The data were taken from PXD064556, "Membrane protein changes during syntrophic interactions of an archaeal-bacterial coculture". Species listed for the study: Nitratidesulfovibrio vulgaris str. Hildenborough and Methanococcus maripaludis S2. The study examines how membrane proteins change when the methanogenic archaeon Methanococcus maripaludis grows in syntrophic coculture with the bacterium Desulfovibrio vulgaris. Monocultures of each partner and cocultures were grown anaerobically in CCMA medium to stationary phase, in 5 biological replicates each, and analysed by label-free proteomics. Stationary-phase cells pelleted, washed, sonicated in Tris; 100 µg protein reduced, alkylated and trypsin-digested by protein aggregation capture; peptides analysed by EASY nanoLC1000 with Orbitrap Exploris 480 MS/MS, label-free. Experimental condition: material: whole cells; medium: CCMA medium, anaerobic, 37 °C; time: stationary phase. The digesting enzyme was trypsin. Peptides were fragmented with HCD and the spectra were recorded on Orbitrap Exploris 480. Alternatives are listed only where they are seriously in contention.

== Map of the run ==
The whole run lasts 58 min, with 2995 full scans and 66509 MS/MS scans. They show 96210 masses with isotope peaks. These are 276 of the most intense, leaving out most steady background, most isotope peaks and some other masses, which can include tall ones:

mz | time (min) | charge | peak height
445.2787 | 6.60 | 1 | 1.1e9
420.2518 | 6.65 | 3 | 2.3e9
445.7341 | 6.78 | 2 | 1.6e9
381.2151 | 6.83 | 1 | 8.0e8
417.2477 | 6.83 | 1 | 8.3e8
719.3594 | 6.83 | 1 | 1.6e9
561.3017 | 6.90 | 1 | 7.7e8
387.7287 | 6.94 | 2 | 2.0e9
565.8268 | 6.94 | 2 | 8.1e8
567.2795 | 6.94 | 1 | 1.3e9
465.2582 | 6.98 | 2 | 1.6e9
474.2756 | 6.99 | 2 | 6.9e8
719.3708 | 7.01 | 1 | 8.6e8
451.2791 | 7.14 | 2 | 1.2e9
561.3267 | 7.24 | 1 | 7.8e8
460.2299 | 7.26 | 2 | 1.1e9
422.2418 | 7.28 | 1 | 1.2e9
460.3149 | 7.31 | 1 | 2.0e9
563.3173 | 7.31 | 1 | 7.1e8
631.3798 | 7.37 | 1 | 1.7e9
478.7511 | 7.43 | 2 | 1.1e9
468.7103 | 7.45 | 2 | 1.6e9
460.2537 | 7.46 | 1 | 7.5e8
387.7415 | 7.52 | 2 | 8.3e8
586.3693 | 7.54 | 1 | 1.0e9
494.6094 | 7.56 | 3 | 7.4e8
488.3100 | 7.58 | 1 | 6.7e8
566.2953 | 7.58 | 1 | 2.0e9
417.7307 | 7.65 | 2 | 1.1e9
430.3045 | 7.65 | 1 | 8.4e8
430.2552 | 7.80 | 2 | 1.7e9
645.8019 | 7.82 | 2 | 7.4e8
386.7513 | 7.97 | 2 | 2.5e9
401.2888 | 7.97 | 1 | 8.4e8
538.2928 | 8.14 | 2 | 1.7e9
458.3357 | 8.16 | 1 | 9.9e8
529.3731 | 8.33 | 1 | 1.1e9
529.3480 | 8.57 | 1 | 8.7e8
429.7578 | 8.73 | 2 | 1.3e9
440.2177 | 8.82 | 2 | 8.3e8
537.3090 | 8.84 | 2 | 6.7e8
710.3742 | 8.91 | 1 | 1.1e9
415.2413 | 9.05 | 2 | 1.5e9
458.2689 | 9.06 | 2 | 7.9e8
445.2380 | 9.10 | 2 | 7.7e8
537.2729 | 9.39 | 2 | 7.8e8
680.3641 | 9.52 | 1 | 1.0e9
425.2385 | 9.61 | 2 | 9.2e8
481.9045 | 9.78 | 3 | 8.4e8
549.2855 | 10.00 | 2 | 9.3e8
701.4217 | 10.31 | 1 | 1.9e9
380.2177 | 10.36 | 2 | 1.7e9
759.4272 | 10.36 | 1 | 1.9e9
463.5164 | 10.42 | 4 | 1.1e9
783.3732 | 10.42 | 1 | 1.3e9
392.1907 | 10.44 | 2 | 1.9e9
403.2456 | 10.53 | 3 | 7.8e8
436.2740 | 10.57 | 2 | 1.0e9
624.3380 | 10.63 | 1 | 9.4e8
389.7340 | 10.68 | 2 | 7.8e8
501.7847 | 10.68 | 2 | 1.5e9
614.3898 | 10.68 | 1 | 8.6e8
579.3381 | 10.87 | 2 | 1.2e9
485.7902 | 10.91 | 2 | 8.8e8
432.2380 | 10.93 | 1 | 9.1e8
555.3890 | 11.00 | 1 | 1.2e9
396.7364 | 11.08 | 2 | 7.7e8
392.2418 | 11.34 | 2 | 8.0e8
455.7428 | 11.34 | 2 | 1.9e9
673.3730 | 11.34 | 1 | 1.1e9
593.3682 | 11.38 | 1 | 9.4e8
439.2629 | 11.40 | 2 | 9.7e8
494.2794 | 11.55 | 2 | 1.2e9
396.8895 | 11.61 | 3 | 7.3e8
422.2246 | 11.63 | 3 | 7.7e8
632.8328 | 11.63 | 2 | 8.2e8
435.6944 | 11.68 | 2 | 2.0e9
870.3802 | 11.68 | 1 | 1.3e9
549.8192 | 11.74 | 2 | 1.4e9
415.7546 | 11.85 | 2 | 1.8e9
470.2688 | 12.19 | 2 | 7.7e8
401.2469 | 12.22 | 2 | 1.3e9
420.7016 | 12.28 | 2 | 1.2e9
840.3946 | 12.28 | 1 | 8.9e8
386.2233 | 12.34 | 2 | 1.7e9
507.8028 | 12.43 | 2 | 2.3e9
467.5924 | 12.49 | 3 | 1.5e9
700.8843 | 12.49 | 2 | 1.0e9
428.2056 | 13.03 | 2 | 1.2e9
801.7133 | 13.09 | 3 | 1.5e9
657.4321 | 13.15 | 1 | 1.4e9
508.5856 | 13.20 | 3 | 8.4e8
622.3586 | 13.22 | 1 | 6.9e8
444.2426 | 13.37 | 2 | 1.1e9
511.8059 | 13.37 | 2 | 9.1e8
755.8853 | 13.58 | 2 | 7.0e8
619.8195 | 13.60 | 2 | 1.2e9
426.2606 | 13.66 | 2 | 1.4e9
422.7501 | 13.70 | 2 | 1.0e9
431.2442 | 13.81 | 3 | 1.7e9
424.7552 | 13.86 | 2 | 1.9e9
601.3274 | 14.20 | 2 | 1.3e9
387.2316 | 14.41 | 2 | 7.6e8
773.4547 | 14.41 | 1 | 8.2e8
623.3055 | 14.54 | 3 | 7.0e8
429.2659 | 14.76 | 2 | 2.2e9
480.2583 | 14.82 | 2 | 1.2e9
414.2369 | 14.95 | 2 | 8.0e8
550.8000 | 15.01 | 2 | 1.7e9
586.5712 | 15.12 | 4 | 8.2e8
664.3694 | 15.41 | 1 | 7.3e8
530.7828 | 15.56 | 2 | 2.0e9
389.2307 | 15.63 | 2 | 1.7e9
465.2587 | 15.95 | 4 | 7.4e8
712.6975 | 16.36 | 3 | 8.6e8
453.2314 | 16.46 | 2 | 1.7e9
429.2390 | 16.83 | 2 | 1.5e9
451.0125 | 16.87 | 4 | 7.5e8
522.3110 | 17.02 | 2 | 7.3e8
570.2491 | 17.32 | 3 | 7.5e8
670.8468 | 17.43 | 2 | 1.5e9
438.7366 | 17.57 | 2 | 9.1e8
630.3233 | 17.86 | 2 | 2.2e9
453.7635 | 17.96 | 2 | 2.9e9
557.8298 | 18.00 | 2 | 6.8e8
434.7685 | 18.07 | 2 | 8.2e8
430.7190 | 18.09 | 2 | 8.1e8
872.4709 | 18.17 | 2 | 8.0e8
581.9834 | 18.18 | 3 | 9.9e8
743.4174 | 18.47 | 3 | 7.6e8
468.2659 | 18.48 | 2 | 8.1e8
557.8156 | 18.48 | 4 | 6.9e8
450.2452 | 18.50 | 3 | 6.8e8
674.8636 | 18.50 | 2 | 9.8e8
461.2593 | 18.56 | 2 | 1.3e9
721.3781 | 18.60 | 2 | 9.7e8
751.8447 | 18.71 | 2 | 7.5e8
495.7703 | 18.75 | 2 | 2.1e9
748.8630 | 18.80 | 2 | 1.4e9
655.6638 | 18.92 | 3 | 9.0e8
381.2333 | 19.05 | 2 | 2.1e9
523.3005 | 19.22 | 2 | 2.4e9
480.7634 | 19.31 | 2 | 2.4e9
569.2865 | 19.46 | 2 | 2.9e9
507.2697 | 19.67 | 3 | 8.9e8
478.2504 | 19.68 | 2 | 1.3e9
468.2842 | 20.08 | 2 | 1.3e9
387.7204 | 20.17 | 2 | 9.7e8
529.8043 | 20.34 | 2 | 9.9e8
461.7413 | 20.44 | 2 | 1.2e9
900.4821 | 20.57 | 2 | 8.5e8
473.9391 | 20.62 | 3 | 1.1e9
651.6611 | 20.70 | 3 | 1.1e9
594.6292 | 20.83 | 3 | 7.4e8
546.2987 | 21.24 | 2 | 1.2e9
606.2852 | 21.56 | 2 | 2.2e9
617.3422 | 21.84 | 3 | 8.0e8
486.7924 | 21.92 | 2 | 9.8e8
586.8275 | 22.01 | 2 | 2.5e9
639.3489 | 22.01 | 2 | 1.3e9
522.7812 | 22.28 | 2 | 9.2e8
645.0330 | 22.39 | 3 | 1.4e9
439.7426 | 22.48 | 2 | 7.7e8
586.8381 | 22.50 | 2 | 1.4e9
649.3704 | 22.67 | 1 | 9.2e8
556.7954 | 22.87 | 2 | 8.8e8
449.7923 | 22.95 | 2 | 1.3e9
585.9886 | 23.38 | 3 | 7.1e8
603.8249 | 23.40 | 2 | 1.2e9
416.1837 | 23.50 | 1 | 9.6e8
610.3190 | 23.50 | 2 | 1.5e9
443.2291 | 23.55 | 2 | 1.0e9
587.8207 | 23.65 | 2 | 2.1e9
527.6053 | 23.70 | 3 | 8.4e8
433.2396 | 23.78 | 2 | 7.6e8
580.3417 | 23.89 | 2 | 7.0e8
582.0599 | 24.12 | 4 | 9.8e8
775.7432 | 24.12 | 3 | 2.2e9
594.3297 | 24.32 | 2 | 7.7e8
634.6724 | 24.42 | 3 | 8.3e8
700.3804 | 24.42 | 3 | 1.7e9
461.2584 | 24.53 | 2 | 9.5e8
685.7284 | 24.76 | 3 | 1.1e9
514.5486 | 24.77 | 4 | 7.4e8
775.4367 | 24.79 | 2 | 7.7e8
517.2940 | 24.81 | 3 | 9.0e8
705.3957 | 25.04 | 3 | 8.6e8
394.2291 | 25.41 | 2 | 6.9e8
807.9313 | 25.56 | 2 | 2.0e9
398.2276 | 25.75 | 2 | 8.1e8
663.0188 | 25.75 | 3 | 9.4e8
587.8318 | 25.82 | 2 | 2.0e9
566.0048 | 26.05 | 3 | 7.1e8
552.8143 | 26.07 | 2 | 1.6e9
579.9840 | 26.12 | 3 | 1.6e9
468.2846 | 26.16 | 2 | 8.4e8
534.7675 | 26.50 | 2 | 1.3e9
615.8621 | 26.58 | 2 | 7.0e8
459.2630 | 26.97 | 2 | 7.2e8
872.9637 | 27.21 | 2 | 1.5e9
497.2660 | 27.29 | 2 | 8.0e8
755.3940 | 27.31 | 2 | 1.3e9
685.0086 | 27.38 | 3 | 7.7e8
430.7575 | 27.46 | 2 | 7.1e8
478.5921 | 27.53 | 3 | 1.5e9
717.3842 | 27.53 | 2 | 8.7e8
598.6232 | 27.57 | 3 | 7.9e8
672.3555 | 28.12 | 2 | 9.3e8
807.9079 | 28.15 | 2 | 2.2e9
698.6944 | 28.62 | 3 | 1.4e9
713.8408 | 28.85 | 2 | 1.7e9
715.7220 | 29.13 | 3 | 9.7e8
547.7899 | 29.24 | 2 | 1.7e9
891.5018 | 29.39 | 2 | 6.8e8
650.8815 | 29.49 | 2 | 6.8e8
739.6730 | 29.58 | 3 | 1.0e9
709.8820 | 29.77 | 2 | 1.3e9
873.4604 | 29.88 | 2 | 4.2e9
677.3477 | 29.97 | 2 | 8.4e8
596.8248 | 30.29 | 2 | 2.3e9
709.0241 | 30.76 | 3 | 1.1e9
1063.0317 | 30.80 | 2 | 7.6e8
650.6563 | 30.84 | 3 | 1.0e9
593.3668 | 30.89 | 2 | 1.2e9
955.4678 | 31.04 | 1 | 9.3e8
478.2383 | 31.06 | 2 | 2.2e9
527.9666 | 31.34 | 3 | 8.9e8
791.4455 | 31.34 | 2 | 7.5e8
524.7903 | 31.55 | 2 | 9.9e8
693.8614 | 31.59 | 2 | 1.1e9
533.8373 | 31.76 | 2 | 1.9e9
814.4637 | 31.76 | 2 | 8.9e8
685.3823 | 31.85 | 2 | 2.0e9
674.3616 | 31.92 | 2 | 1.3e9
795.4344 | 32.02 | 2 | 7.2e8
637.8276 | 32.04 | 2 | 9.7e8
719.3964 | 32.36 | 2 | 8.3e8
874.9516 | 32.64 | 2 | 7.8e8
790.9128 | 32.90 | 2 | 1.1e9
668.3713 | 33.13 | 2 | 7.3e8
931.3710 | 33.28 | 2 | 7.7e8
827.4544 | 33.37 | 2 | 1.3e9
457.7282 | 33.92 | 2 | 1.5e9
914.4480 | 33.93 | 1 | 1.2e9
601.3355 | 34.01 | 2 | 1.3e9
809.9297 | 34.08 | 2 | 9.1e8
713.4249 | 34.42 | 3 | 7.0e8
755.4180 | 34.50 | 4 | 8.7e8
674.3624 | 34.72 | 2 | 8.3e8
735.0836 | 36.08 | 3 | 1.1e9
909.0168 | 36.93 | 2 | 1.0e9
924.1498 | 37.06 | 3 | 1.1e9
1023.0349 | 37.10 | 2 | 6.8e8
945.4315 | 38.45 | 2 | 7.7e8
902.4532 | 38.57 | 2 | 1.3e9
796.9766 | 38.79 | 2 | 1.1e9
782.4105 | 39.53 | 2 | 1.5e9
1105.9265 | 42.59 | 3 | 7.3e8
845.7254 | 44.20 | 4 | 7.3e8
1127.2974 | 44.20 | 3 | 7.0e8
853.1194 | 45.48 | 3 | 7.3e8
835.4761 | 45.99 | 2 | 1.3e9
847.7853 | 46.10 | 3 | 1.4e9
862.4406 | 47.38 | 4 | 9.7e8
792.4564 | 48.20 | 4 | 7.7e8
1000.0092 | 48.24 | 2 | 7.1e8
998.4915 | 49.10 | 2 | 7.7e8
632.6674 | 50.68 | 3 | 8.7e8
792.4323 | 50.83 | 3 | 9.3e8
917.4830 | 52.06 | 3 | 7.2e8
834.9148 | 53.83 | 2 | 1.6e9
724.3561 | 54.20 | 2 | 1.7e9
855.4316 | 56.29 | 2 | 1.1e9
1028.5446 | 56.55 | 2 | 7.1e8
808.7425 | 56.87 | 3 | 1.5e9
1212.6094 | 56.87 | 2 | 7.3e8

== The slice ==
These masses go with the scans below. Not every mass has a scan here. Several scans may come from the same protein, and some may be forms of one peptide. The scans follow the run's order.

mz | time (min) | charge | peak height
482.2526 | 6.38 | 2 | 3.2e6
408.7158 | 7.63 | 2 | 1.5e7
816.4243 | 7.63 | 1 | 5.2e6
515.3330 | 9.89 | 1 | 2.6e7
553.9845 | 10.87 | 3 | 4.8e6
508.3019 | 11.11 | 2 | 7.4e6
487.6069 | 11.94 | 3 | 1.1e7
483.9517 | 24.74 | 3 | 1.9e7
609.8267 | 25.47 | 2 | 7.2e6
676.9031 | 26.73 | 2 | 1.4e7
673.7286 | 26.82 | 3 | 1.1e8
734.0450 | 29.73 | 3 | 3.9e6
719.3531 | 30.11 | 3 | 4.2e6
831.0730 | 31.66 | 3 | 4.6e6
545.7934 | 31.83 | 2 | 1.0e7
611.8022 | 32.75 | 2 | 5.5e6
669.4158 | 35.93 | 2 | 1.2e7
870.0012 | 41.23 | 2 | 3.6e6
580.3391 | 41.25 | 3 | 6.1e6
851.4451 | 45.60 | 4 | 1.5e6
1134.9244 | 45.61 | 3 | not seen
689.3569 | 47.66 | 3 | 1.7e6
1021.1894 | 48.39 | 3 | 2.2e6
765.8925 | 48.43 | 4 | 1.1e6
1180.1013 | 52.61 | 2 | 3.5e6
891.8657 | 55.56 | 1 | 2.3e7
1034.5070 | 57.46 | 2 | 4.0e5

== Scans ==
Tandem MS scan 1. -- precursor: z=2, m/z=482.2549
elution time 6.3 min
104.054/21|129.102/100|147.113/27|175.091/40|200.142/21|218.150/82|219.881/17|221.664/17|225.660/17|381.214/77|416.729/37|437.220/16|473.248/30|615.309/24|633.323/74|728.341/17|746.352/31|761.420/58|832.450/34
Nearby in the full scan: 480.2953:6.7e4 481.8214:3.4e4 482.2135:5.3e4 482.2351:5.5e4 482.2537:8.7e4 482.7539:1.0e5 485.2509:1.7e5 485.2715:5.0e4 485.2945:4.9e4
What each peak is: 147.113 y1+, 218.150 y2+, 633.323 y6+, 761.420 y7+, 381.214 y7++, 832.450 y8+, 416.729 y8++, 746.352 b7+, 129.102 y1-H2O+, 200.142 y2-H2O+, 615.309 y6-H2O+, 728.341 b7-H2O+, 175.091 a2+, 473.248 precursor-H2O++, 104.054 immonium M
Top candidate: MAKGDKDAK
Confidence: 99%
Source protein: Ribosome-binding ATPase YchF (ychF, Q72C55, Nitratidesulfovibrio vulgaris)

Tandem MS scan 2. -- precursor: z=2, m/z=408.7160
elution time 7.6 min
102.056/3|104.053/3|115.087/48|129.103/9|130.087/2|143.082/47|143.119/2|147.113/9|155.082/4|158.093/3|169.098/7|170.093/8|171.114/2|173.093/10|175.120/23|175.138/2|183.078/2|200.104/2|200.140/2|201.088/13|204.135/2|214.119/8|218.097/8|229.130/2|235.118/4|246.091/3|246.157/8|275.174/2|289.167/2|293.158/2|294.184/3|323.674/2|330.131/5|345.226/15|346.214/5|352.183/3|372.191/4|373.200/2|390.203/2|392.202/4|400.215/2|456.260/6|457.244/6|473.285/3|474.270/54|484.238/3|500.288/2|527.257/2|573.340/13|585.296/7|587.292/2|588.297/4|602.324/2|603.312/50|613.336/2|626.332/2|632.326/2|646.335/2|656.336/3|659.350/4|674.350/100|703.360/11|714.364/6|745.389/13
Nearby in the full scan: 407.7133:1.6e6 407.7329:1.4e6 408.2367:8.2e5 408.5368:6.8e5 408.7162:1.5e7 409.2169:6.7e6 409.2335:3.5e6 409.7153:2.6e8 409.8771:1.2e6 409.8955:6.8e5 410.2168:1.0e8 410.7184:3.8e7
What each peak is: 175.120 y1+, 246.157 y2+, 345.226 y3+, 474.270 y4+, 603.312 y5+, 674.350 y6+, 745.389 y7+, 373.200 y7++, 143.082 b2+, 214.119 b3+, 158.093 y1-NH3+, 229.130 y2-NH3+, 456.260 y4-H2O+, 457.244 y4-NH3+, 585.296 y5-H2O+, 293.158 y5-H2O++, 656.336 y6-H2O+, 115.087 a2+, 143.119 internal-VA-CO, 171.114 internal-VA, 173.093 internal-AE-CO, 183.078 internal-AE-H2O, 201.088 internal-AE, 330.131 internal-AEE, 102.056 immonium E
Top candidate: AAAEEVAR
Confidence: 99%
Source protein: Ribosome-binding ATPase YchF (ychF, Q72C55, Nitratidesulfovibrio vulgaris)

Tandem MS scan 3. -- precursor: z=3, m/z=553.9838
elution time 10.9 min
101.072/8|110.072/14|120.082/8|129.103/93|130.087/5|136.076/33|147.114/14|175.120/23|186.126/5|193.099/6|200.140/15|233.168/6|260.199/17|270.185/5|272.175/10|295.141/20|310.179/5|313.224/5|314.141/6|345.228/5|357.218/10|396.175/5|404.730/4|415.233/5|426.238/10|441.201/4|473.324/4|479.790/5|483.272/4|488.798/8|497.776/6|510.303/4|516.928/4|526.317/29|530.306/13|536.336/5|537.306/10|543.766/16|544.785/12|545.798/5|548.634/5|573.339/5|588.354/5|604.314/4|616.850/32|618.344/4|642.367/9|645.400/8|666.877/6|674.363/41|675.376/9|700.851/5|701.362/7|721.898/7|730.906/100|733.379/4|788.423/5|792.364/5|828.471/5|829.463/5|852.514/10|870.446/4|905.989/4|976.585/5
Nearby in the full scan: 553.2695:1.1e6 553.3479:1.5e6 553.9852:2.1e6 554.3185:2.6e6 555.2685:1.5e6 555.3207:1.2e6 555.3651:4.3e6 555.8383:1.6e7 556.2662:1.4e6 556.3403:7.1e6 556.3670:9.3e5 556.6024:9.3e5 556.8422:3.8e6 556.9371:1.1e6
What each peak is: 175.120 y1+, 345.228 y3+, 642.367 y6+, 573.339 y10++, 616.850 y11++, 674.363 y12++, 730.906 y13++, 530.306 y14+++, 200.140 b2+, 313.224 b3+, 404.730 b7++, 721.898 y13-H2O++, 357.218 internal-KLD, 110.072 immonium H
Top candidate: AKLDSHRPLPAEAVR
Confidence: 99%
Source protein: Fic family protein (DVU_2042, Q72AF3, Nitratidesulfovibrio vulgaris)

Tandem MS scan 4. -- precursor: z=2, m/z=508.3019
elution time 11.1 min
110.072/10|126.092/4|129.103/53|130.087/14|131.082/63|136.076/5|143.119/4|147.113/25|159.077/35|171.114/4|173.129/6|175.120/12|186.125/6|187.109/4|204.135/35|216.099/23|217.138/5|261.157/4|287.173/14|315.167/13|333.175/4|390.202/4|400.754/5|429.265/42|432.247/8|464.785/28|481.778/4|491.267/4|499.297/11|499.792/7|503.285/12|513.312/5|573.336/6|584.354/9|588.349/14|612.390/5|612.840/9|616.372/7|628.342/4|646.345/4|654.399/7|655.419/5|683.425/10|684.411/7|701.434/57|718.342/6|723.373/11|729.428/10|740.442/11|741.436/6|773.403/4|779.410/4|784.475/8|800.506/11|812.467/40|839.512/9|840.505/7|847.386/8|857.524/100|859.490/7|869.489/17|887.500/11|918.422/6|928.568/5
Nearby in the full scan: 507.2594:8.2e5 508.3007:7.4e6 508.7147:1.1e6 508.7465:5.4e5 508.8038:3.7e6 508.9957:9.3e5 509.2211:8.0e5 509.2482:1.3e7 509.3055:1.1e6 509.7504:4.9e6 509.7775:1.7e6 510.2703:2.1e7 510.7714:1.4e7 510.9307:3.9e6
What each peak is: 147.113 y1+, 204.135 y2+, 333.175 y3+, 432.247 y4+, 588.349 y5+, 701.434 y6+, 800.506 y7+, 400.754 y7++, 857.524 y8+, 429.265 y8++, 928.568 y9+, 464.785 y9++, 159.077 b2+, 216.099 b3+, 315.167 b4+, 584.354 b6+, 683.425 b7+, 812.467 b8+, 869.489 b9+, 129.103 y1-H2O+, 130.087 y1-NH3+, 186.125 y2-H2O+, 187.109 y2-NH3+, 684.411 y6-NH3+, 839.512 y8-H2O+, 840.505 y8-NH3+, 131.082 a2+, 287.173 a4+, 784.475 a8+, 499.297 precursor-H2O++, 499.792 precursor-NH3++
Top candidate: SAGVLRVEGK
Confidence: 99%
Source protein: Ribosome-binding ATPase YchF (ychF, Q72C55, Nitratidesulfovibrio vulgaris)

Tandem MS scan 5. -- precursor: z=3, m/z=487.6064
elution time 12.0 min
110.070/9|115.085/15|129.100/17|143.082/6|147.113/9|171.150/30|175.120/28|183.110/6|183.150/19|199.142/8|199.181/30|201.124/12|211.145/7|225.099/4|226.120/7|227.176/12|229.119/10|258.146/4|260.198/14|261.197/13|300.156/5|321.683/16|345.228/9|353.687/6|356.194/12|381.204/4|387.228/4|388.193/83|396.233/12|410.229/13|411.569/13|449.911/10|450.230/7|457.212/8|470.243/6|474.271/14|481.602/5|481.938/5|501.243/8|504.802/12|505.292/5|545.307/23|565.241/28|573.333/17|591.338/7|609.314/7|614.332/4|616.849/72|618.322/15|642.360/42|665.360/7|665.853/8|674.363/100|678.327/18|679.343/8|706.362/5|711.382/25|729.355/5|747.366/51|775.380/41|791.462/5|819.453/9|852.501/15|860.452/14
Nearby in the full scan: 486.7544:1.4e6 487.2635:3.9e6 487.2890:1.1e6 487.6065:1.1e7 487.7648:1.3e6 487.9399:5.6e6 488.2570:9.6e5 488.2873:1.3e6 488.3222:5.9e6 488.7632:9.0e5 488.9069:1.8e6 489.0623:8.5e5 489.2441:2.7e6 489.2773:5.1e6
Compared with scan 3, this peptide measures about 199.13 Da lighter. The peaks in common include scan 3's y1+, y3+, y6+, y10++, y11++ and y12++.
What each peak is: 175.120 y1+, 345.228 y3+, 474.271 y4+, 545.307 y5+, 642.360 y6+, 321.683 y6++, 852.501 y8+, 504.802 y9++, 573.333 y10++, 616.849 y11++, 411.569 y11+++, 674.363 y12++, 449.911 y12+++, 229.119 b2+, 609.314 b5+, 706.362 b6+, 353.687 b6++, 819.453 b7+, 410.229 b7++, 665.360 y12-H2O++, 665.853 y12-NH3++, 201.124 a2+, 791.462 a7+, 481.602 precursor-H2O+++, 183.150 internal-PL-CO, 211.145 internal-PL, 225.099 internal-SH, 300.156 internal-EAV, 381.204 internal-SHR, 110.070 immonium H, 481.938 precursor-H2O+++ isotope
Top candidate: LDSHRPLPAEAVR
Confidence: 99%
Source protein: Fic family protein (DVU_2042, Q72AF3, Nitratidesulfovibrio vulgaris)

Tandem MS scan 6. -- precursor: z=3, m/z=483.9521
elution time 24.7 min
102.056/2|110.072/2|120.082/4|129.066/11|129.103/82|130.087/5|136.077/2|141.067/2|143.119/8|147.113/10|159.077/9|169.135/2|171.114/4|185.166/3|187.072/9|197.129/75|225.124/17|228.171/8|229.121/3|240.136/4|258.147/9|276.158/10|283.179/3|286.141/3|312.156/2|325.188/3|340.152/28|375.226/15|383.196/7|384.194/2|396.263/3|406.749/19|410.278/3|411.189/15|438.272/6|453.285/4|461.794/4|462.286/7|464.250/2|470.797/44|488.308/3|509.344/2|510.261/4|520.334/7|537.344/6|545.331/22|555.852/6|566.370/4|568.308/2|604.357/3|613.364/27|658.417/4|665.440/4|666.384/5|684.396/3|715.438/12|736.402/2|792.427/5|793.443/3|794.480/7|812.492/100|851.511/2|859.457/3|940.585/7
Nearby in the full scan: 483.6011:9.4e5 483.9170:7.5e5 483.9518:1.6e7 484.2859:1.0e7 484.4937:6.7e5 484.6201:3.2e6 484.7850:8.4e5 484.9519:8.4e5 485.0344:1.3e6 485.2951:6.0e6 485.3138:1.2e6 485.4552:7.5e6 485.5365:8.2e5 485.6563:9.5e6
What each peak is: no assignments
Top candidate: no confident match

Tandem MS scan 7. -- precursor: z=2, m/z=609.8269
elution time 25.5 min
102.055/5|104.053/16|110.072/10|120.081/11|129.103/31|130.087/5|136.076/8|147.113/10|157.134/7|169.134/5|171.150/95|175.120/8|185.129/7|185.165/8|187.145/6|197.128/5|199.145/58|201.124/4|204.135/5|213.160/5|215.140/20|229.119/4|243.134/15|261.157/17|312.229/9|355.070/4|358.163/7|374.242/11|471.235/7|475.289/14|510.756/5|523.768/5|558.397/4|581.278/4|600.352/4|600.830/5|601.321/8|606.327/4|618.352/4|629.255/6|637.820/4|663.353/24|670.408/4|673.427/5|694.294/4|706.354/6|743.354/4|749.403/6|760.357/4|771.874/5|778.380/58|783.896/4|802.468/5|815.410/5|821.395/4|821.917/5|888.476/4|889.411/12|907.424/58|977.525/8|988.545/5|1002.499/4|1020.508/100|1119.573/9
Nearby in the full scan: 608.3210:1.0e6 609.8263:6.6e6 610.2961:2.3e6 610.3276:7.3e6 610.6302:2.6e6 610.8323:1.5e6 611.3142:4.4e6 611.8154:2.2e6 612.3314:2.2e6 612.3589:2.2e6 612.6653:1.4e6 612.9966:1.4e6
What each peak is: 147.113 y1+, 204.135 y2+, 261.157 y3+, 374.242 y4+, 475.289 y5+, 606.327 y6+, 663.353 y7+, 778.380 y8+, 907.424 y9+, 1020.508 y10+, 510.756 y10++, 1119.573 y11+, 199.145 b2+, 312.229 b3+, 129.103 y1-H2O+, 130.087 y1-NH3+, 889.411 y9-H2O+, 1002.499 y10-H2O+, 171.150 a2+, 185.165 internal-VL-CO, 187.145 internal-TI-CO, 197.128 internal-TI-H2O, 213.160 internal-VL, 215.140 internal-TI, 243.134 internal-LE, 358.163 internal-LED, 102.055 immonium E, 104.053 immonium M
Top candidate: VVLEDGMTIGGK
Confidence: 99%
Source protein: Fic family protein (DVU_2042, Q72AF3, Nitratidesulfovibrio vulgaris)

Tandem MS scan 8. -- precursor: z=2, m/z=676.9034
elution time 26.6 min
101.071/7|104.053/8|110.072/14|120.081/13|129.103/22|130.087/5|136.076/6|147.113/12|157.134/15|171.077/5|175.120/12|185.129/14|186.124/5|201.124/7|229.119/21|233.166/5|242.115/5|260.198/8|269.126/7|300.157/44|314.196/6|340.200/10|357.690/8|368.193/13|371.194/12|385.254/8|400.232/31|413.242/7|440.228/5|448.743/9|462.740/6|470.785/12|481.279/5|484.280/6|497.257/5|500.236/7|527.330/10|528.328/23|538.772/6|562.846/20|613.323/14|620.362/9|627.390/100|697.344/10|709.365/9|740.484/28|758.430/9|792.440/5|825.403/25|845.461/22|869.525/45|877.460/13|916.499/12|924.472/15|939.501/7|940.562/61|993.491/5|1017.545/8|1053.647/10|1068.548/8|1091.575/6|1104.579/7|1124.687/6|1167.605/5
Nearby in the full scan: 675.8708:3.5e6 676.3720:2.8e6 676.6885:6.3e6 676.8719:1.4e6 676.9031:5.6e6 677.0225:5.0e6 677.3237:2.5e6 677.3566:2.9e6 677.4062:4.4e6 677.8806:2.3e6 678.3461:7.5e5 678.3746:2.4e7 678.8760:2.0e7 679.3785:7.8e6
What each peak is: 175.120 y1+, 400.232 y3+, 528.328 y4+, 740.484 y6+, 869.525 y7+, 940.562 y8+, 470.785 y8++, 1053.647 y9+, 527.330 y9++, 1124.687 y10+, 562.846 y10++, 620.362 y11++, 229.119 b2+, 300.157 b3+, 413.242 b4+, 484.280 b5+, 613.323 b6+, 201.124 a2+, 157.134 internal-AL-CO, 185.129 internal-AL, 371.194 internal-DALA, 101.071 immonium Q
Top candidate: LDALAEIVKPQR
Confidence: 99%
Source protein: Ribosome-binding ATPase YchF (ychF, Q72C55, Nitratidesulfovibrio vulgaris)

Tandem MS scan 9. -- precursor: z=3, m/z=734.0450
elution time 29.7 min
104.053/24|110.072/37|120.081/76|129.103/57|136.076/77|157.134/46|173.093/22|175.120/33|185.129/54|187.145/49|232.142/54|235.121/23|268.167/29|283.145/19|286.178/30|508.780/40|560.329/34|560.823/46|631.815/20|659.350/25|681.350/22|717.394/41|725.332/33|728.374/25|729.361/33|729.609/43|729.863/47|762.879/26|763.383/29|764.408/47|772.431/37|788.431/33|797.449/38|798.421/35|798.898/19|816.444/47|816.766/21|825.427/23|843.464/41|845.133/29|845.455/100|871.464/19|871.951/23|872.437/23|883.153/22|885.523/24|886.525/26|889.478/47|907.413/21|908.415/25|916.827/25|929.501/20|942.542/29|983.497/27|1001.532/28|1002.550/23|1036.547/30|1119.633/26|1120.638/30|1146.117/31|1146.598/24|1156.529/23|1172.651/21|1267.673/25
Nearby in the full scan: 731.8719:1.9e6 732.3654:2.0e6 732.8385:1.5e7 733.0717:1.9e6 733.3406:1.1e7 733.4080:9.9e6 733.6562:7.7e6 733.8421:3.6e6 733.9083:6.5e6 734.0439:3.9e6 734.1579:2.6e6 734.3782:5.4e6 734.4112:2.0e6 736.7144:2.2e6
What each peak is: 175.120 y1+, 717.394 y6+, 788.431 y7+, 889.478 y8+, 1036.547 y9+, 871.464 y16++, 681.350 y18+++, 825.427 b8-H2O+, 983.497 b10-H2O+, 728.374 precursor-NH3+++, 110.072 immonium H, 120.081 immonium F, 136.076 immonium Y
Top candidate: TGYHTLGLASYFTAGEKEVR
Confidence: 90%
Source protein: Ribosome-binding ATPase YchF (ychF, Q72C55, Nitratidesulfovibrio vulgaris)
Probable second peptide in the scan: LATLSGVAITRYPNQPEPHLILQADGR, 4+, precursor 733.41. Ions: 185.129 b2+, 232.142 y2+, 286.178 b3+, 659.350 y6+, 772.431 y7+, 885.523 y8+, 1119.633 y10+

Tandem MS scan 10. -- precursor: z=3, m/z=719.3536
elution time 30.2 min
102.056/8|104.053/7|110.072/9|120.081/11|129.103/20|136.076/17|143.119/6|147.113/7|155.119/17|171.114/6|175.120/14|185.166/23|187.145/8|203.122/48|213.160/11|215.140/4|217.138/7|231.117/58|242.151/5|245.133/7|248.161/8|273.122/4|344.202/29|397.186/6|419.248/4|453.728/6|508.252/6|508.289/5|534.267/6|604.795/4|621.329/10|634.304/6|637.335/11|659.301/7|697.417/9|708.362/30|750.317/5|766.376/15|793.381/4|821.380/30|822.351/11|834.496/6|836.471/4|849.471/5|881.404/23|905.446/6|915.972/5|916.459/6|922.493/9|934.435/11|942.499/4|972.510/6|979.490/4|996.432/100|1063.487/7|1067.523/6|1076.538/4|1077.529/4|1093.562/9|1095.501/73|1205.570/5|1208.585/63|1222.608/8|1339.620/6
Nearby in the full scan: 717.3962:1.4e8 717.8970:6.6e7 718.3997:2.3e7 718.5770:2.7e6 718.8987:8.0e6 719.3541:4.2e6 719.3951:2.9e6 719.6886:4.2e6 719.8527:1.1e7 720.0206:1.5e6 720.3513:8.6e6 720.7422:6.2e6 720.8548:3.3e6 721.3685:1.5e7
What each peak is: 147.113 y1+, 248.161 y2+, 621.329 y5+, 708.362 y6+, 922.493 y8+, 1093.562 y10+, 1222.608 y11+, 750.317 b6+, 1063.487 b9+, 129.103 y1-H2O+, 1076.538 y10-NH3+, 1205.570 y11-NH3+, 659.301 b12-H2O++, 273.122 internal-SNA, 102.056 immonium E, 104.053 immonium M, 110.072 immonium H, 120.081 immonium F, 136.076 immonium Y
Top candidate: YTFHSNAIEGNTLSLMETK
Confidence: 99%
Source protein: Fic family protein (DVU_2042, Q72AF3, Nitratidesulfovibrio vulgaris)
Probable second peptide in the scan: VMLVDDEESFVR, 2+, precursor 719.85. Ions: 175.120 y1+, 231.117 b2+, 344.202 b3+, 508.289 y4+, 637.335 y5+, 766.376 y6+, 881.404 y7+, 996.432 y8+, 1095.501 y9+, 1208.585 y10+, 1339.620 y11+

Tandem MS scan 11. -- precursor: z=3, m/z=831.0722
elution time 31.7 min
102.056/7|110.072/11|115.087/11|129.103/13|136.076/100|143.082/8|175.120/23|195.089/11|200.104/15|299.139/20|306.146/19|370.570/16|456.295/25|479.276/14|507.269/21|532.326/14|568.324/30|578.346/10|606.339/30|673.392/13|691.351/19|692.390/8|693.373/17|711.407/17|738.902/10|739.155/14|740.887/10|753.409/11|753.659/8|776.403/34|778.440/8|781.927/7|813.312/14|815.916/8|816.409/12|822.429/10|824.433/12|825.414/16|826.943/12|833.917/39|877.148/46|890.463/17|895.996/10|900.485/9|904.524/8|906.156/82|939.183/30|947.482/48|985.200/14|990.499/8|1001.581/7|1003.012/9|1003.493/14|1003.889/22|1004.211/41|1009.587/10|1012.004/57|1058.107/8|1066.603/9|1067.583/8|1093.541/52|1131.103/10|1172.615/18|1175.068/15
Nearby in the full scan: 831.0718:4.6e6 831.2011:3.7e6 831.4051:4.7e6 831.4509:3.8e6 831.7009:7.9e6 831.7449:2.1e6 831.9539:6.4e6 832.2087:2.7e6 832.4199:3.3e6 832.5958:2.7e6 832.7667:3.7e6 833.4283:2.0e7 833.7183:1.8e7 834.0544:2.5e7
What each peak is: 175.120 y1+, 532.326 y4+, 824.433 y6+, 691.351 y11++, 740.887 y12++, 776.403 y13++, 833.917 y14++, 890.463 y15++, 947.482 y16++, 1012.004 y17++, 1093.541 y18++, 1175.068 y19++, 143.082 b2+, 306.146 b3+, 1003.493 y17-NH3++, 115.087 a2+, 102.056 immonium E, 136.076 immonium Y
Top candidate: AAYYENLDAVGTRQDYEPFIR
Confidence: 99%
Source protein: Fic family protein (DVU_2042, Q72AF3, Nitratidesulfovibrio vulgaris)

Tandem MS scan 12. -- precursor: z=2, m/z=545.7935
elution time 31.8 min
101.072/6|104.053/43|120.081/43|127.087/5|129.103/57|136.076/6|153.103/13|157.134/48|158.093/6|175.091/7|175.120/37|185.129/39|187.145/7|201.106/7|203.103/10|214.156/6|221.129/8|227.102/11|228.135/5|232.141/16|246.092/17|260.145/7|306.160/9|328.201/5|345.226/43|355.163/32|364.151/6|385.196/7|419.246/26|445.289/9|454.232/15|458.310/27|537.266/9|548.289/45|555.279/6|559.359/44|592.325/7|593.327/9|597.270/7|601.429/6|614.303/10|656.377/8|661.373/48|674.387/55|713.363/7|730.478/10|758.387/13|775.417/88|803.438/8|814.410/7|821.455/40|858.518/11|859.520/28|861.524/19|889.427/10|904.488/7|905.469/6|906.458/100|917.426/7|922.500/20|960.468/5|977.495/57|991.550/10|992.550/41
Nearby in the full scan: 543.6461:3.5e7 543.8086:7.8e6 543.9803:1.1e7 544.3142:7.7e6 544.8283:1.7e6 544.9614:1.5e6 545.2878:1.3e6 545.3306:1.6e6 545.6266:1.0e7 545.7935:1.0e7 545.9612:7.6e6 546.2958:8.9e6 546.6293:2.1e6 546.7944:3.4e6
What each peak is: 175.120 y1+, 306.160 y2+, 419.246 y3+, 548.289 y4+, 661.373 y5+, 775.417 y6+, 906.458 y7+, 977.495 y8+, 185.129 b2+, 158.093 y1-NH3+, 758.387 y6-NH3+, 889.427 y7-NH3+, 960.468 y8-NH3+, 157.134 a2+, 228.135 internal-NL, 246.092 internal-MN, 104.053 immonium M
Top candidate: LAMNLELMR
Confidence: 99%
Source protein: Fic family protein (DVU_2042, Q72AF3, Nitratidesulfovibrio vulgaris)
Probable second peptide in the scan: MKPEQVTFDTLLGR, 3+, precursor 545.63. Ions: 232.141 y2+, 260.145 b2+, 345.226 y3+, 458.310 y4+, 559.359 y5+, 614.303 b5+, 674.387 y6+, 713.363 b6+, 821.455 y7+, 922.500 y8+

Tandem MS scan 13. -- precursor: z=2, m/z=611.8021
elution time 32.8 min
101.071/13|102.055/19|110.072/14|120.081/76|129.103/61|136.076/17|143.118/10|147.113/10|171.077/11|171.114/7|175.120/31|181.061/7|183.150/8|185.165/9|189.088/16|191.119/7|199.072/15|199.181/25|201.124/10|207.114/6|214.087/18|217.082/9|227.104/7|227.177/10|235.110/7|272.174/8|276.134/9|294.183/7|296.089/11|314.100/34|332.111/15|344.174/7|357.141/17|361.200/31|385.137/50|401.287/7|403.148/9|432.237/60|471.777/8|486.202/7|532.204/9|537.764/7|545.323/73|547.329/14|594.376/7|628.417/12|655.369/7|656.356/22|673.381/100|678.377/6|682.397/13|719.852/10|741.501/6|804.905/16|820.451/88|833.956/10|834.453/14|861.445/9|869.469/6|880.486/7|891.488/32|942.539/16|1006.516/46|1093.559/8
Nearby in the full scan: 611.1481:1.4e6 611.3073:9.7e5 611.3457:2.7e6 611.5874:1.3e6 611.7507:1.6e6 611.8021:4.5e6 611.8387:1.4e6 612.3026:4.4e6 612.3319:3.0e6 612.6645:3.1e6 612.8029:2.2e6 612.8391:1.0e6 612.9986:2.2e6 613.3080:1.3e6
What each peak is: 175.120 y1+, 361.200 y2+, 432.237 y3+, 545.323 y4+, 673.381 y5+, 820.451 y6+, 891.488 y7+, 1006.516 y8+, 217.082 b2+, 332.111 b3+, 403.148 b4+, 344.174 y2-NH3+, 656.356 y5-NH3+, 199.072 b2-H2O+, 314.100 b3-H2O+, 385.137 b4-H2O+, 532.204 b5-H2O+, 102.055 a1+, 189.088 a2+, 276.134 internal-FQ, 101.071 immonium Q, 120.081 immonium F
Top candidate: ESDAFQLAWR
Confidence: 99%
Source protein: Ribosome-binding ATPase YchF (ychF, Q72C55, Nitratidesulfovibrio vulgaris)

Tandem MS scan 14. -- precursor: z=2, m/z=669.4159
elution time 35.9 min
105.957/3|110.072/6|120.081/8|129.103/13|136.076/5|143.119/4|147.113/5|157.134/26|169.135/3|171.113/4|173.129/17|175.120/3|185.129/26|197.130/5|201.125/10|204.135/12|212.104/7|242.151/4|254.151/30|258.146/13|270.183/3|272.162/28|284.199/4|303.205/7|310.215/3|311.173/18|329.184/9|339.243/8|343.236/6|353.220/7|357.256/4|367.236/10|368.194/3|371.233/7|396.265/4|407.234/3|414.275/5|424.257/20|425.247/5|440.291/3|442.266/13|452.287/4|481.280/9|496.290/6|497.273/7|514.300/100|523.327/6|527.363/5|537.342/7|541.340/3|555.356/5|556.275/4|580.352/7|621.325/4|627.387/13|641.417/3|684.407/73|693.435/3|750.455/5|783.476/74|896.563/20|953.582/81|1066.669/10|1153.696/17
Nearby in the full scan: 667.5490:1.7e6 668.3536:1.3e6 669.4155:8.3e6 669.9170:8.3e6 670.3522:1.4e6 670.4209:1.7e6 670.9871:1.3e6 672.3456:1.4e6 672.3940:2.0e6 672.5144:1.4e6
What each peak is: 147.113 y1+, 204.135 y2+, 303.205 y3+, 514.300 y5+, 627.387 y6+, 684.407 y7+, 783.476 y8+, 896.563 y9+, 953.582 y10+, 1066.669 y11+, 1153.696 y12+, 185.129 b2+, 272.162 b3+, 442.266 b5+, 555.356 b6+, 129.103 y1-H2O+, 497.273 y5-NH3+, 254.151 b3-H2O+, 367.236 b4-H2O+, 424.257 b5-H2O+, 537.342 b6-H2O+, 693.435 b8-H2O+, 157.134 a2+, 414.275 a5+, 143.119 internal-IG-CO, 171.113 internal-IG, 173.129 internal-LS-CO, 201.125 internal-LS, 212.104 internal-PN, 258.146 internal-SIG, 270.183 internal-GIV, 284.199 internal-IGI, 311.173 internal-PNV, 368.194 internal-PNVG, 371.233 internal-LSIG
Top candidate: ALSIGIVGLPNVGK
Confidence: 99%
Source protein: Ribosome-binding ATPase YchF (ychF, Q72C55, Nitratidesulfovibrio vulgaris)

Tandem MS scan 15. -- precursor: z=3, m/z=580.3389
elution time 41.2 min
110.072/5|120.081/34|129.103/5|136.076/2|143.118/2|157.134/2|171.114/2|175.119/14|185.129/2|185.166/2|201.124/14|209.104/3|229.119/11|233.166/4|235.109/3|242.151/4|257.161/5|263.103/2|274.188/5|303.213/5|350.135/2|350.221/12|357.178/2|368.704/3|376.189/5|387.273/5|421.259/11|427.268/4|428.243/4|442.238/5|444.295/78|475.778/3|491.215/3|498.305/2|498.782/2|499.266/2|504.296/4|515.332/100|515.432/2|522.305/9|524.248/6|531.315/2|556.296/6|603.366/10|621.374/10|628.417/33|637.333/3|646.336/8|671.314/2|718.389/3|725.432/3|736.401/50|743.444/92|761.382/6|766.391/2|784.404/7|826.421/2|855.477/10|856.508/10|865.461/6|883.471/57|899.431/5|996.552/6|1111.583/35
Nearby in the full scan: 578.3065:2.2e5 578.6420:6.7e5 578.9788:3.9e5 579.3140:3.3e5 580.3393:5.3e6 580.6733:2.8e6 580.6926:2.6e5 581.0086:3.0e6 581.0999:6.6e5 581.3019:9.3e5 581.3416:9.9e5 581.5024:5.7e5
What each peak is: 175.119 y1+, 274.188 y2+, 387.273 y3+, 444.295 y4+, 515.332 y5+, 628.417 y6+, 743.444 y7+, 350.221 b3+, 421.259 b4+, 522.305 b5+, 621.374 b6+, 736.401 b7+, 368.704 b7++, 883.471 b8+, 442.238 b8++, 996.552 b9+, 498.782 b9++, 1111.583 b10+, 556.296 b10++, 257.161 y2-NH3+, 427.268 y4-NH3+, 498.305 y5-NH3+, 725.432 y7-H2O+, 504.296 b5-H2O+, 603.366 b6-H2O+, 718.389 b7-H2O+, 865.461 b8-H2O+, 185.166 a2+, 855.477 a8+, 143.118 internal-GL-CO, 157.134 internal-IA-CO, 171.114 internal-GL, 185.129 internal-IA, 201.124 internal-TV, 209.104 internal-HA, 229.119 internal-ID, 235.109 internal-DF-CO, 242.151 internal-IAG, 263.103 internal-DF, 357.178 internal-DIAG, 376.189 internal-DFI, 491.215 internal-DFID, 110.072 immonium H, 120.081 immonium F
Top candidate: VLHATVDFIDIAGLVR
Confidence: 99%
Source protein: Ribosome-binding ATPase YchF (ychF, Q72C55, Nitratidesulfovibrio vulgaris)

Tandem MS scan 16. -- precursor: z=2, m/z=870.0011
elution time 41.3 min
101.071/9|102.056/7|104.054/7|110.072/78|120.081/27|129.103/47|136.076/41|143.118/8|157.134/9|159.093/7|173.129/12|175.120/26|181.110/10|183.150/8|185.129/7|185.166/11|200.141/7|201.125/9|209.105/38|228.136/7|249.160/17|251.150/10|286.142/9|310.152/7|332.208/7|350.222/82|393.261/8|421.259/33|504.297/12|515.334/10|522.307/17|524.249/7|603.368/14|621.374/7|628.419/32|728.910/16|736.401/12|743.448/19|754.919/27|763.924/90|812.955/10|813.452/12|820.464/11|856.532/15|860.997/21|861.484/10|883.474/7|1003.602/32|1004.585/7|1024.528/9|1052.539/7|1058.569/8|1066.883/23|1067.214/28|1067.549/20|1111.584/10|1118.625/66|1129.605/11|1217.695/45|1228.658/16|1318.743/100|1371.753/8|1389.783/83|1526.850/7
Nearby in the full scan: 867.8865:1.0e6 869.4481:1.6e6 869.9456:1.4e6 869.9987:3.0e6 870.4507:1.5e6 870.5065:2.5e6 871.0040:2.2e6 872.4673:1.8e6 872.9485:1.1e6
The same neutral mass as scan 15, in a different charge state and at about the same time. The peaks in common include that scan's b6+, b7+, b8+, b10+, y1+, y5+, y6+ and y7+.
What each peak is: 175.120 y1+, 515.334 y5+, 628.419 y6+, 743.448 y7+, 856.532 y8+, 1003.602 y9+, 1118.625 y10+, 1217.695 y11+, 1318.743 y12+, 1389.783 y13+, 1526.850 y14+, 763.924 y14++, 820.464 y15++, 350.222 b3+, 421.259 b4+, 522.307 b5+, 621.374 b6+, 736.401 b7+, 883.474 b8+, 1111.584 b10+, 754.919 y14-H2O++, 332.208 b3-H2O+, 504.297 b5-H2O+, 603.368 b6-H2O+, 185.166 a2+, 393.261 a4+, 860.997 precursor-H2O++, 861.484 precursor-NH3++, 157.134 internal-IA-CO, 173.129 internal-TV-CO, 181.110 internal-HA-CO, 185.129 internal-IA, 201.125 internal-TV, 209.105 internal-HA, 251.150 internal-LH, 310.152 internal-HAT, 110.072 immonium H, 120.081 immonium F
Top candidate: VLHATVDFIDIAGLVR
Confidence: 99%
Source protein: Ribosome-binding ATPase YchF (ychF, Q72C55, Nitratidesulfovibrio vulgaris)

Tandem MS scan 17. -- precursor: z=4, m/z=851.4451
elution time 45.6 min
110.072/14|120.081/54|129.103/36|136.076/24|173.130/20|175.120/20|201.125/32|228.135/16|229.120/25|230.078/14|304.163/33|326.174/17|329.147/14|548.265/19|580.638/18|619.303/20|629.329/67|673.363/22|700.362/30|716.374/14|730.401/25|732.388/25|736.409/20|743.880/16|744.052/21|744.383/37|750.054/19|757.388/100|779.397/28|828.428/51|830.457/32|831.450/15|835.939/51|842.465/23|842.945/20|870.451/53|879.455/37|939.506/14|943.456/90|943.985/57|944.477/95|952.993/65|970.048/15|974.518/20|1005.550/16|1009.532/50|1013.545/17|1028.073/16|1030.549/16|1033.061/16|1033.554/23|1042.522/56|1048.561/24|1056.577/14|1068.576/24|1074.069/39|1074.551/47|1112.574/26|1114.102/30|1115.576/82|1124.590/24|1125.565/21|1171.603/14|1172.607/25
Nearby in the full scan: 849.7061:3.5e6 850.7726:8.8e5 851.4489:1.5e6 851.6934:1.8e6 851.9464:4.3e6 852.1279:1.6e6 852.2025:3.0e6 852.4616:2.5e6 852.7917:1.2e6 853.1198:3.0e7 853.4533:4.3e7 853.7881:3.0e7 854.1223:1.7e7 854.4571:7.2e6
What each peak is: 175.120 y1+, 304.163 y2+, 629.329 y5+, 700.362 y6+, 757.388 y7+, 828.428 y8+, 943.456 y9+, 1042.522 y10+, 743.880 b13++, 779.397 b14++, 835.939 b15++, 879.455 b16++, 952.993 b17++, 1009.532 b18++, 673.363 b18+++, 716.374 b19+++, 1124.590 b20++, 750.054 b20+++, 870.451 b16-H2O++, 943.985 b17-H2O++, 944.477 b17-NH3++, 1115.576 b20-H2O++, 1172.607 b21-NH3++, 173.130 internal-IS-CO, 201.125 internal-IS, 228.135 internal-IN, 229.120 internal-LD, 326.174 internal-PLD, 110.072 immonium H, 120.081 immonium F
Top candidate: SVREHLEAINHAEAISFLETLVDAGAPLDER
Confidence: 99%
Source protein: Fic family protein (DVU_2042, Q72AF3, Nitratidesulfovibrio vulgaris)

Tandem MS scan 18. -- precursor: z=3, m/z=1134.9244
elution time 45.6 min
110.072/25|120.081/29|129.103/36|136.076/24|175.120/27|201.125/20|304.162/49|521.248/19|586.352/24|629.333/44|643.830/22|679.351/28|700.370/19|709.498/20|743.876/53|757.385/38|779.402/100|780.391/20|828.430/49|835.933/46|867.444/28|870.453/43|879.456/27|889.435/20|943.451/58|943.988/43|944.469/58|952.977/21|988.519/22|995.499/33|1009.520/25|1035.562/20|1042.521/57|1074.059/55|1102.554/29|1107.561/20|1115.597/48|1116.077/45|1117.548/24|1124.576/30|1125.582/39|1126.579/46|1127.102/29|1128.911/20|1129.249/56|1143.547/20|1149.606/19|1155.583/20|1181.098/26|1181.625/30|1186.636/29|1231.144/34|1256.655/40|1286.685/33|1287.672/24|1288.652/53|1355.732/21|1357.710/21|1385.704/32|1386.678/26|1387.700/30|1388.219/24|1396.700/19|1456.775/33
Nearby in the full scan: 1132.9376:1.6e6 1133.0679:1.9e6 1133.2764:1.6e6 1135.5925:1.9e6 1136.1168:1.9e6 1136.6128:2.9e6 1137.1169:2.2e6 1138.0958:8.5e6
Same neutral mass as scan 17, in a different charge state and at about the same time. Shared peaks include scan 17's y1+, y2+, y5+, y6+, y7+, y8+, y9+ and y10+.
What each peak is: 175.120 y1+, 304.162 y2+, 629.333 y5+, 700.370 y6+, 757.385 y7+, 828.430 y8+, 943.451 y9+, 1042.521 y10+, 1155.583 y11+, 1256.655 y12+, 1385.704 y13+, 1035.562 b9+, 1149.606 b10+, 1286.685 b11+, 643.830 b11++, 1357.710 b12+, 679.351 b12++, 743.876 b13++, 779.402 b14++, 835.933 b15++, 879.456 b16++, 952.977 b17++, 1009.520 b18++, 1074.059 b19++, 1124.576 b20++, 1181.098 b21++, 1387.700 b26++, 870.453 b16-H2O++, 943.988 b17-H2O++, 944.469 b17-NH3++, 1116.077 b20-NH3++, 1128.911 precursor-H2O+++, 1129.249 precursor-NH3+++, 201.125 internal-IS, 110.072 immonium H, 120.081 immonium F
Top candidate: SVREHLEAINHAEAISFLETLVDAGAPLDER
Confidence: 99%
Source protein: Fic family protein (DVU_2042, Q72AF3, Nitratidesulfovibrio vulgaris)

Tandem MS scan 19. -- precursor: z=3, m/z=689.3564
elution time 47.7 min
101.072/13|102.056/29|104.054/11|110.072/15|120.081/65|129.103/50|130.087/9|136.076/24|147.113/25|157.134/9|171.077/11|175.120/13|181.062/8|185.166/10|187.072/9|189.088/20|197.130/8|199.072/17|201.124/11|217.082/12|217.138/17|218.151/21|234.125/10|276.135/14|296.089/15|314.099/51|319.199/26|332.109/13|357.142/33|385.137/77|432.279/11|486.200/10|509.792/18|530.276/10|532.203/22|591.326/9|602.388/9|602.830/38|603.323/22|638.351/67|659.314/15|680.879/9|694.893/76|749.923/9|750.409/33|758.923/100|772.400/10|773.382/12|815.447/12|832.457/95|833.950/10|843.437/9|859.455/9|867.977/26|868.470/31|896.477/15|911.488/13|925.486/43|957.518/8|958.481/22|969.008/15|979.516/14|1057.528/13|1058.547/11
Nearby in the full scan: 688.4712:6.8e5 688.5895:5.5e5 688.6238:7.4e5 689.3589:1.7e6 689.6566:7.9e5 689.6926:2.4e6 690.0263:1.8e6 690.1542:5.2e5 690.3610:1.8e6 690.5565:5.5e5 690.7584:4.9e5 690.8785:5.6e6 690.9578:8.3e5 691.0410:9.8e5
What each peak is: 147.113 y1+, 218.151 y2+, 319.199 y3+, 432.279 y4+, 602.388 y6+, 509.792 y9++, 602.830 y10++, 638.351 y11++, 694.893 y12++, 758.923 y13++, 832.457 y14++, 867.977 y15++, 925.486 y16++, 969.008 y17++, 217.082 b2+, 332.109 b3+, 129.103 y1-H2O+, 130.087 y1-NH3+, 201.124 y2-NH3+, 749.923 y13-H2O++, 750.409 y13-NH3++, 859.455 y15-NH3++, 199.072 b2-H2O+, 314.099 b3-H2O+, 385.137 b4-H2O+, 532.203 b5-H2O+, 102.056 a1+, 189.088 a2+, 187.072 internal-DA, 276.135 internal-FQ, 101.072 immonium Q, 104.054 immonium M, 120.081 immonium F
Top candidate: ESDAFQLAWREMGLLTAK
Confidence: 99%
Source protein: Ribosome-binding ATPase YchF (ychF, Q72C55, Nitratidesulfovibrio vulgaris)
Probable second peptide in the scan: TKENPVQVLVDALENSGPR, 3+, precursor 689.37. Ions: 175.120 y1+, 659.314 y6+, 772.400 y7+, 843.437 y8+, 1057.528 y10+

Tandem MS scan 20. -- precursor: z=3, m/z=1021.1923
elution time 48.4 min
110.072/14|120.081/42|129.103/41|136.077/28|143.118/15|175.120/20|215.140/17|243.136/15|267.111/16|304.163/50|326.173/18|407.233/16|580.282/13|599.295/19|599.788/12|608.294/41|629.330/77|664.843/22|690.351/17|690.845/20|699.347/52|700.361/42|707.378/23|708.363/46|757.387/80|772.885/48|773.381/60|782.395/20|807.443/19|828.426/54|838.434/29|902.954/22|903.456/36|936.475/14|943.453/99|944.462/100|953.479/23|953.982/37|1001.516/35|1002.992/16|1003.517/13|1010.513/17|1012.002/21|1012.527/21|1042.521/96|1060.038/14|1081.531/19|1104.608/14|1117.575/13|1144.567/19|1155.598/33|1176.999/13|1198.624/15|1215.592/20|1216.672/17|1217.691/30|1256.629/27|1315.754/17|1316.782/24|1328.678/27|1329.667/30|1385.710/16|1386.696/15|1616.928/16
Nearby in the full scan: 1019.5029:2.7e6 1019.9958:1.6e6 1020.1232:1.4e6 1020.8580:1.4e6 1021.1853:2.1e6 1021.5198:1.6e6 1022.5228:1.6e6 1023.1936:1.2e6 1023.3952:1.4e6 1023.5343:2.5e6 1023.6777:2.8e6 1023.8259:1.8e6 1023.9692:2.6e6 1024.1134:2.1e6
What each peak is: 175.120 y1+, 304.163 y2+, 629.330 y5+, 700.361 y6+, 757.387 y7+, 828.426 y8+, 943.453 y9+, 1042.521 y10+, 1155.598 y11+, 1385.710 y13+, 267.111 b2+, 580.282 b5+, 944.462 b8+, 1144.567 b10+, 1215.592 b11+, 608.294 b11++, 1328.678 b12+, 664.843 b12++, 708.363 b13++, 838.434 b15++, 902.954 b16++, 953.479 b17++, 599.295 b11-H2O++, 599.788 b11-NH3++, 699.347 b13-H2O++, 772.885 b14-H2O++, 773.381 b14-NH3++, 1001.516 b18-NH3++, 1256.629 b24-NH3++, 215.140 internal-TL, 243.136 internal-LE, 326.173 internal-PLD, 110.072 immonium H, 120.081 immonium F, 903.456 b16++ isotope, 953.982 b17++ isotope
Top candidate: EHLEAINHAEAISFLETLVDAGAPLDER with an M+1 precursor
Confidence: 99%
Source protein: Fic family protein (DVU_2042, Q72AF3, Nitratidesulfovibrio vulgaris)

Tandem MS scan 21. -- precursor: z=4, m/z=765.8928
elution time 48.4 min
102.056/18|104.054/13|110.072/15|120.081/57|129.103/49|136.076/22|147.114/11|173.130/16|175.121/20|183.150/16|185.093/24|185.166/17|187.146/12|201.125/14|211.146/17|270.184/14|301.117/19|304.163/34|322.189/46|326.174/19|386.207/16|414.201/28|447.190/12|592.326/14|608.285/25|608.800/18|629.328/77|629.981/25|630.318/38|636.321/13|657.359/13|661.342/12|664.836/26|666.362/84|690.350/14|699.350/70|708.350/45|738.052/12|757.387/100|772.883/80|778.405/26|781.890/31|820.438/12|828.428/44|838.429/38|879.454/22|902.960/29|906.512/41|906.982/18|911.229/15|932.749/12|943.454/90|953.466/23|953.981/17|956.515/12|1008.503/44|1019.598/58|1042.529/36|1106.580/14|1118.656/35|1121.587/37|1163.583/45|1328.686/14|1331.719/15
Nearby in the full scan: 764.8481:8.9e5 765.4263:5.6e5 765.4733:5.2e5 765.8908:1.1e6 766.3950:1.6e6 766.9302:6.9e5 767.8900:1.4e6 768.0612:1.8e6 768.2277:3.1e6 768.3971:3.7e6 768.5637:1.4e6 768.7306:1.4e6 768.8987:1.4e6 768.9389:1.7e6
Against scan 17, the neutral mass is about 342.21 Da lighter. Shared peaks include scan 17's y1+, y2+, y5+, y7+, y8+, y9+ and y10+. Shifted by that mass, divided by the ion's charge: that scan's b14++ to 608.285 (b11++ here), b15++ to 664.836 (b12++ here), b16++ to 708.350 (b13++ here), b17++ to 781.890 (b14++ here), b18++ to 838.429 (b15++ here).
What each peak is: 175.121 y1+, 304.163 y2+, 629.328 y5+, 757.387 y7+, 828.428 y8+, 943.454 y9+, 1042.529 y10+, 608.285 b11++, 664.836 b12++, 708.350 b13++, 781.890 b14++, 838.429 b15++, 902.960 b16++, 953.466 b17++, 699.350 b13-H2O++, 772.883 b14-H2O++, 102.056 a1+, 173.130 internal-IS-CO, 183.150 internal-PL-CO, 201.125 internal-IS, 211.146 internal-PL, 326.174 internal-PLD, 110.072 immonium H, 120.081 immonium F
Top candidate: EHLEAINHAEAISFLETLVDAGAPLDER
Confidence: 99%
Source protein: Fic family protein (DVU_2042, Q72AF3, Nitratidesulfovibrio vulgaris)

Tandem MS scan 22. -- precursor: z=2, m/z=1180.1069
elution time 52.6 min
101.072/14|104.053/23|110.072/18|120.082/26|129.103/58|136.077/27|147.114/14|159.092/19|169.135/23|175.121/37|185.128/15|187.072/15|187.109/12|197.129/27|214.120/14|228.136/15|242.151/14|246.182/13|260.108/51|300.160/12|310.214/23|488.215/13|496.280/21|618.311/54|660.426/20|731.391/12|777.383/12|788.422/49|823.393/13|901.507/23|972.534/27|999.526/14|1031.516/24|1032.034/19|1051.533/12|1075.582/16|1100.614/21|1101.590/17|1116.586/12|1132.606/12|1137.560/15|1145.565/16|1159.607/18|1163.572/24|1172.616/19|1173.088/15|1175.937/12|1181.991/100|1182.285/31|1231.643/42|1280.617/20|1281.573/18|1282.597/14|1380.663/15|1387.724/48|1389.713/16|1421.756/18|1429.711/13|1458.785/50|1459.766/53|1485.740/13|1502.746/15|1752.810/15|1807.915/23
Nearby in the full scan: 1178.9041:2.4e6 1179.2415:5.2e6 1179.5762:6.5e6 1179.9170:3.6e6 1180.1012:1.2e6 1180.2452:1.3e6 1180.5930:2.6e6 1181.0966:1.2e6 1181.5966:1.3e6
What each peak is: no assignments
Top candidate: no confident match
Several fragments fit a peptide of similar m/z: MQLDGGTTVAGVMQALGIAADDVK, 2+, precursor 1181.10. Ions: 147.114 y1+, 246.182 y2+, 260.108 b2+, 488.215 b4+, 618.311 y6+, 731.391 y7+, 972.534 y10+, 1231.643 y12+, 1387.724 y14+

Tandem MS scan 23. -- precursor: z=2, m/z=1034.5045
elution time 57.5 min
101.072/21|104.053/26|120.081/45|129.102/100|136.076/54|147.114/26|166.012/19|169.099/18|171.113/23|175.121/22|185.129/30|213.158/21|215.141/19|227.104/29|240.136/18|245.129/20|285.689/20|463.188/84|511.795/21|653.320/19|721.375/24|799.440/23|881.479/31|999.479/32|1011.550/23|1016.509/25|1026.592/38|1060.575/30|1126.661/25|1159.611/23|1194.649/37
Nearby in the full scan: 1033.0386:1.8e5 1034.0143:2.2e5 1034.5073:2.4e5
What each peak is: no assignments
Top candidate: none found

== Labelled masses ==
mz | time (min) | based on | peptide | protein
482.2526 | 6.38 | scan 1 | MAKGDKDAK | ychF
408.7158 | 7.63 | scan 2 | AAAEEVAR | ychF
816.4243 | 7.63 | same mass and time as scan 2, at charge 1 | AAAEEVAR | ychF
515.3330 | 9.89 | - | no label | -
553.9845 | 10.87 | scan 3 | AKLDSHRPLPAEAVR | Fic family protein (Q72AF3)
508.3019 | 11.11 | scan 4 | SAGVLRVEGK | ychF
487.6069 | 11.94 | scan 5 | LDSHRPLPAEAVR | Fic family protein (Q72AF3)
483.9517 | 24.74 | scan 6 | no label | -
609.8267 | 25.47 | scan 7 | VVLEDGMTIGGK | Fic family protein (Q72AF3)
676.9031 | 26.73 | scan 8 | LDALAEIVKPQR | ychF
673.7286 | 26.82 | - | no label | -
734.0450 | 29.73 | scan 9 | TGYHTLGLASYFTAGEKEVR | ychF
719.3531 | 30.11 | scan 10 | YTFHSNAIEGNTLSLMETK | Fic family protein (Q72AF3)
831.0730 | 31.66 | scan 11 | AAYYENLDAVGTRQDYEPFIR | Fic family protein (Q72AF3)
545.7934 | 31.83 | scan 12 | LAMNLELMR | Fic family protein (Q72AF3)
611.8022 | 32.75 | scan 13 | ESDAFQLAWR | ychF
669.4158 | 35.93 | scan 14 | ALSIGIVGLPNVGK | ychF
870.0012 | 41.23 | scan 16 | VLHATVDFIDIAGLVR | ychF
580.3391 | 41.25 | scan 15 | VLHATVDFIDIAGLVR | ychF
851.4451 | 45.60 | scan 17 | SVREHLEAINHAEAISFLETLVDAGAPLDER | Fic family protein (Q72AF3)
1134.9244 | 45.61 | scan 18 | SVREHLEAINHAEAISFLETLVDAGAPLDER | Fic family protein (Q72AF3)
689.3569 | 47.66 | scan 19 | ESDAFQLAWREMGLLTAK | ychF
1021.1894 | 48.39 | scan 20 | EHLEAINHAEAISFLETLVDAGAPLDER with an M+1 precursor | Fic family protein (Q72AF3)
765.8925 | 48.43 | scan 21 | EHLEAINHAEAISFLETLVDAGAPLDER | Fic family protein (Q72AF3)
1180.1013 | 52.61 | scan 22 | no label | -
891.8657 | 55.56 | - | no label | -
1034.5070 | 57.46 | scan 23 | no label | -

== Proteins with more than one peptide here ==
- Scans 1, 2, 4, 8, 9, 13, 14, 15, 16 and 19: 9 peptides of Ribosome-binding ATPase YchF (ychF, Q72C55, Nitratidesulfovibrio vulgaris). These scans cover residues 2-15, 52-79, 151-167, 185-202, 275-294 and 341-350 of its 366 residues.
- Scans 3, 5, 7, 10, 11, 12, 17, 18, 20 and 21: 8 peptides of Fic family protein (DVU_2042, Q72AF3, Nitratidesulfovibrio vulgaris). These scans cover residues 30-44, 54-115, 202-210 and 224-244 of its 264 residues.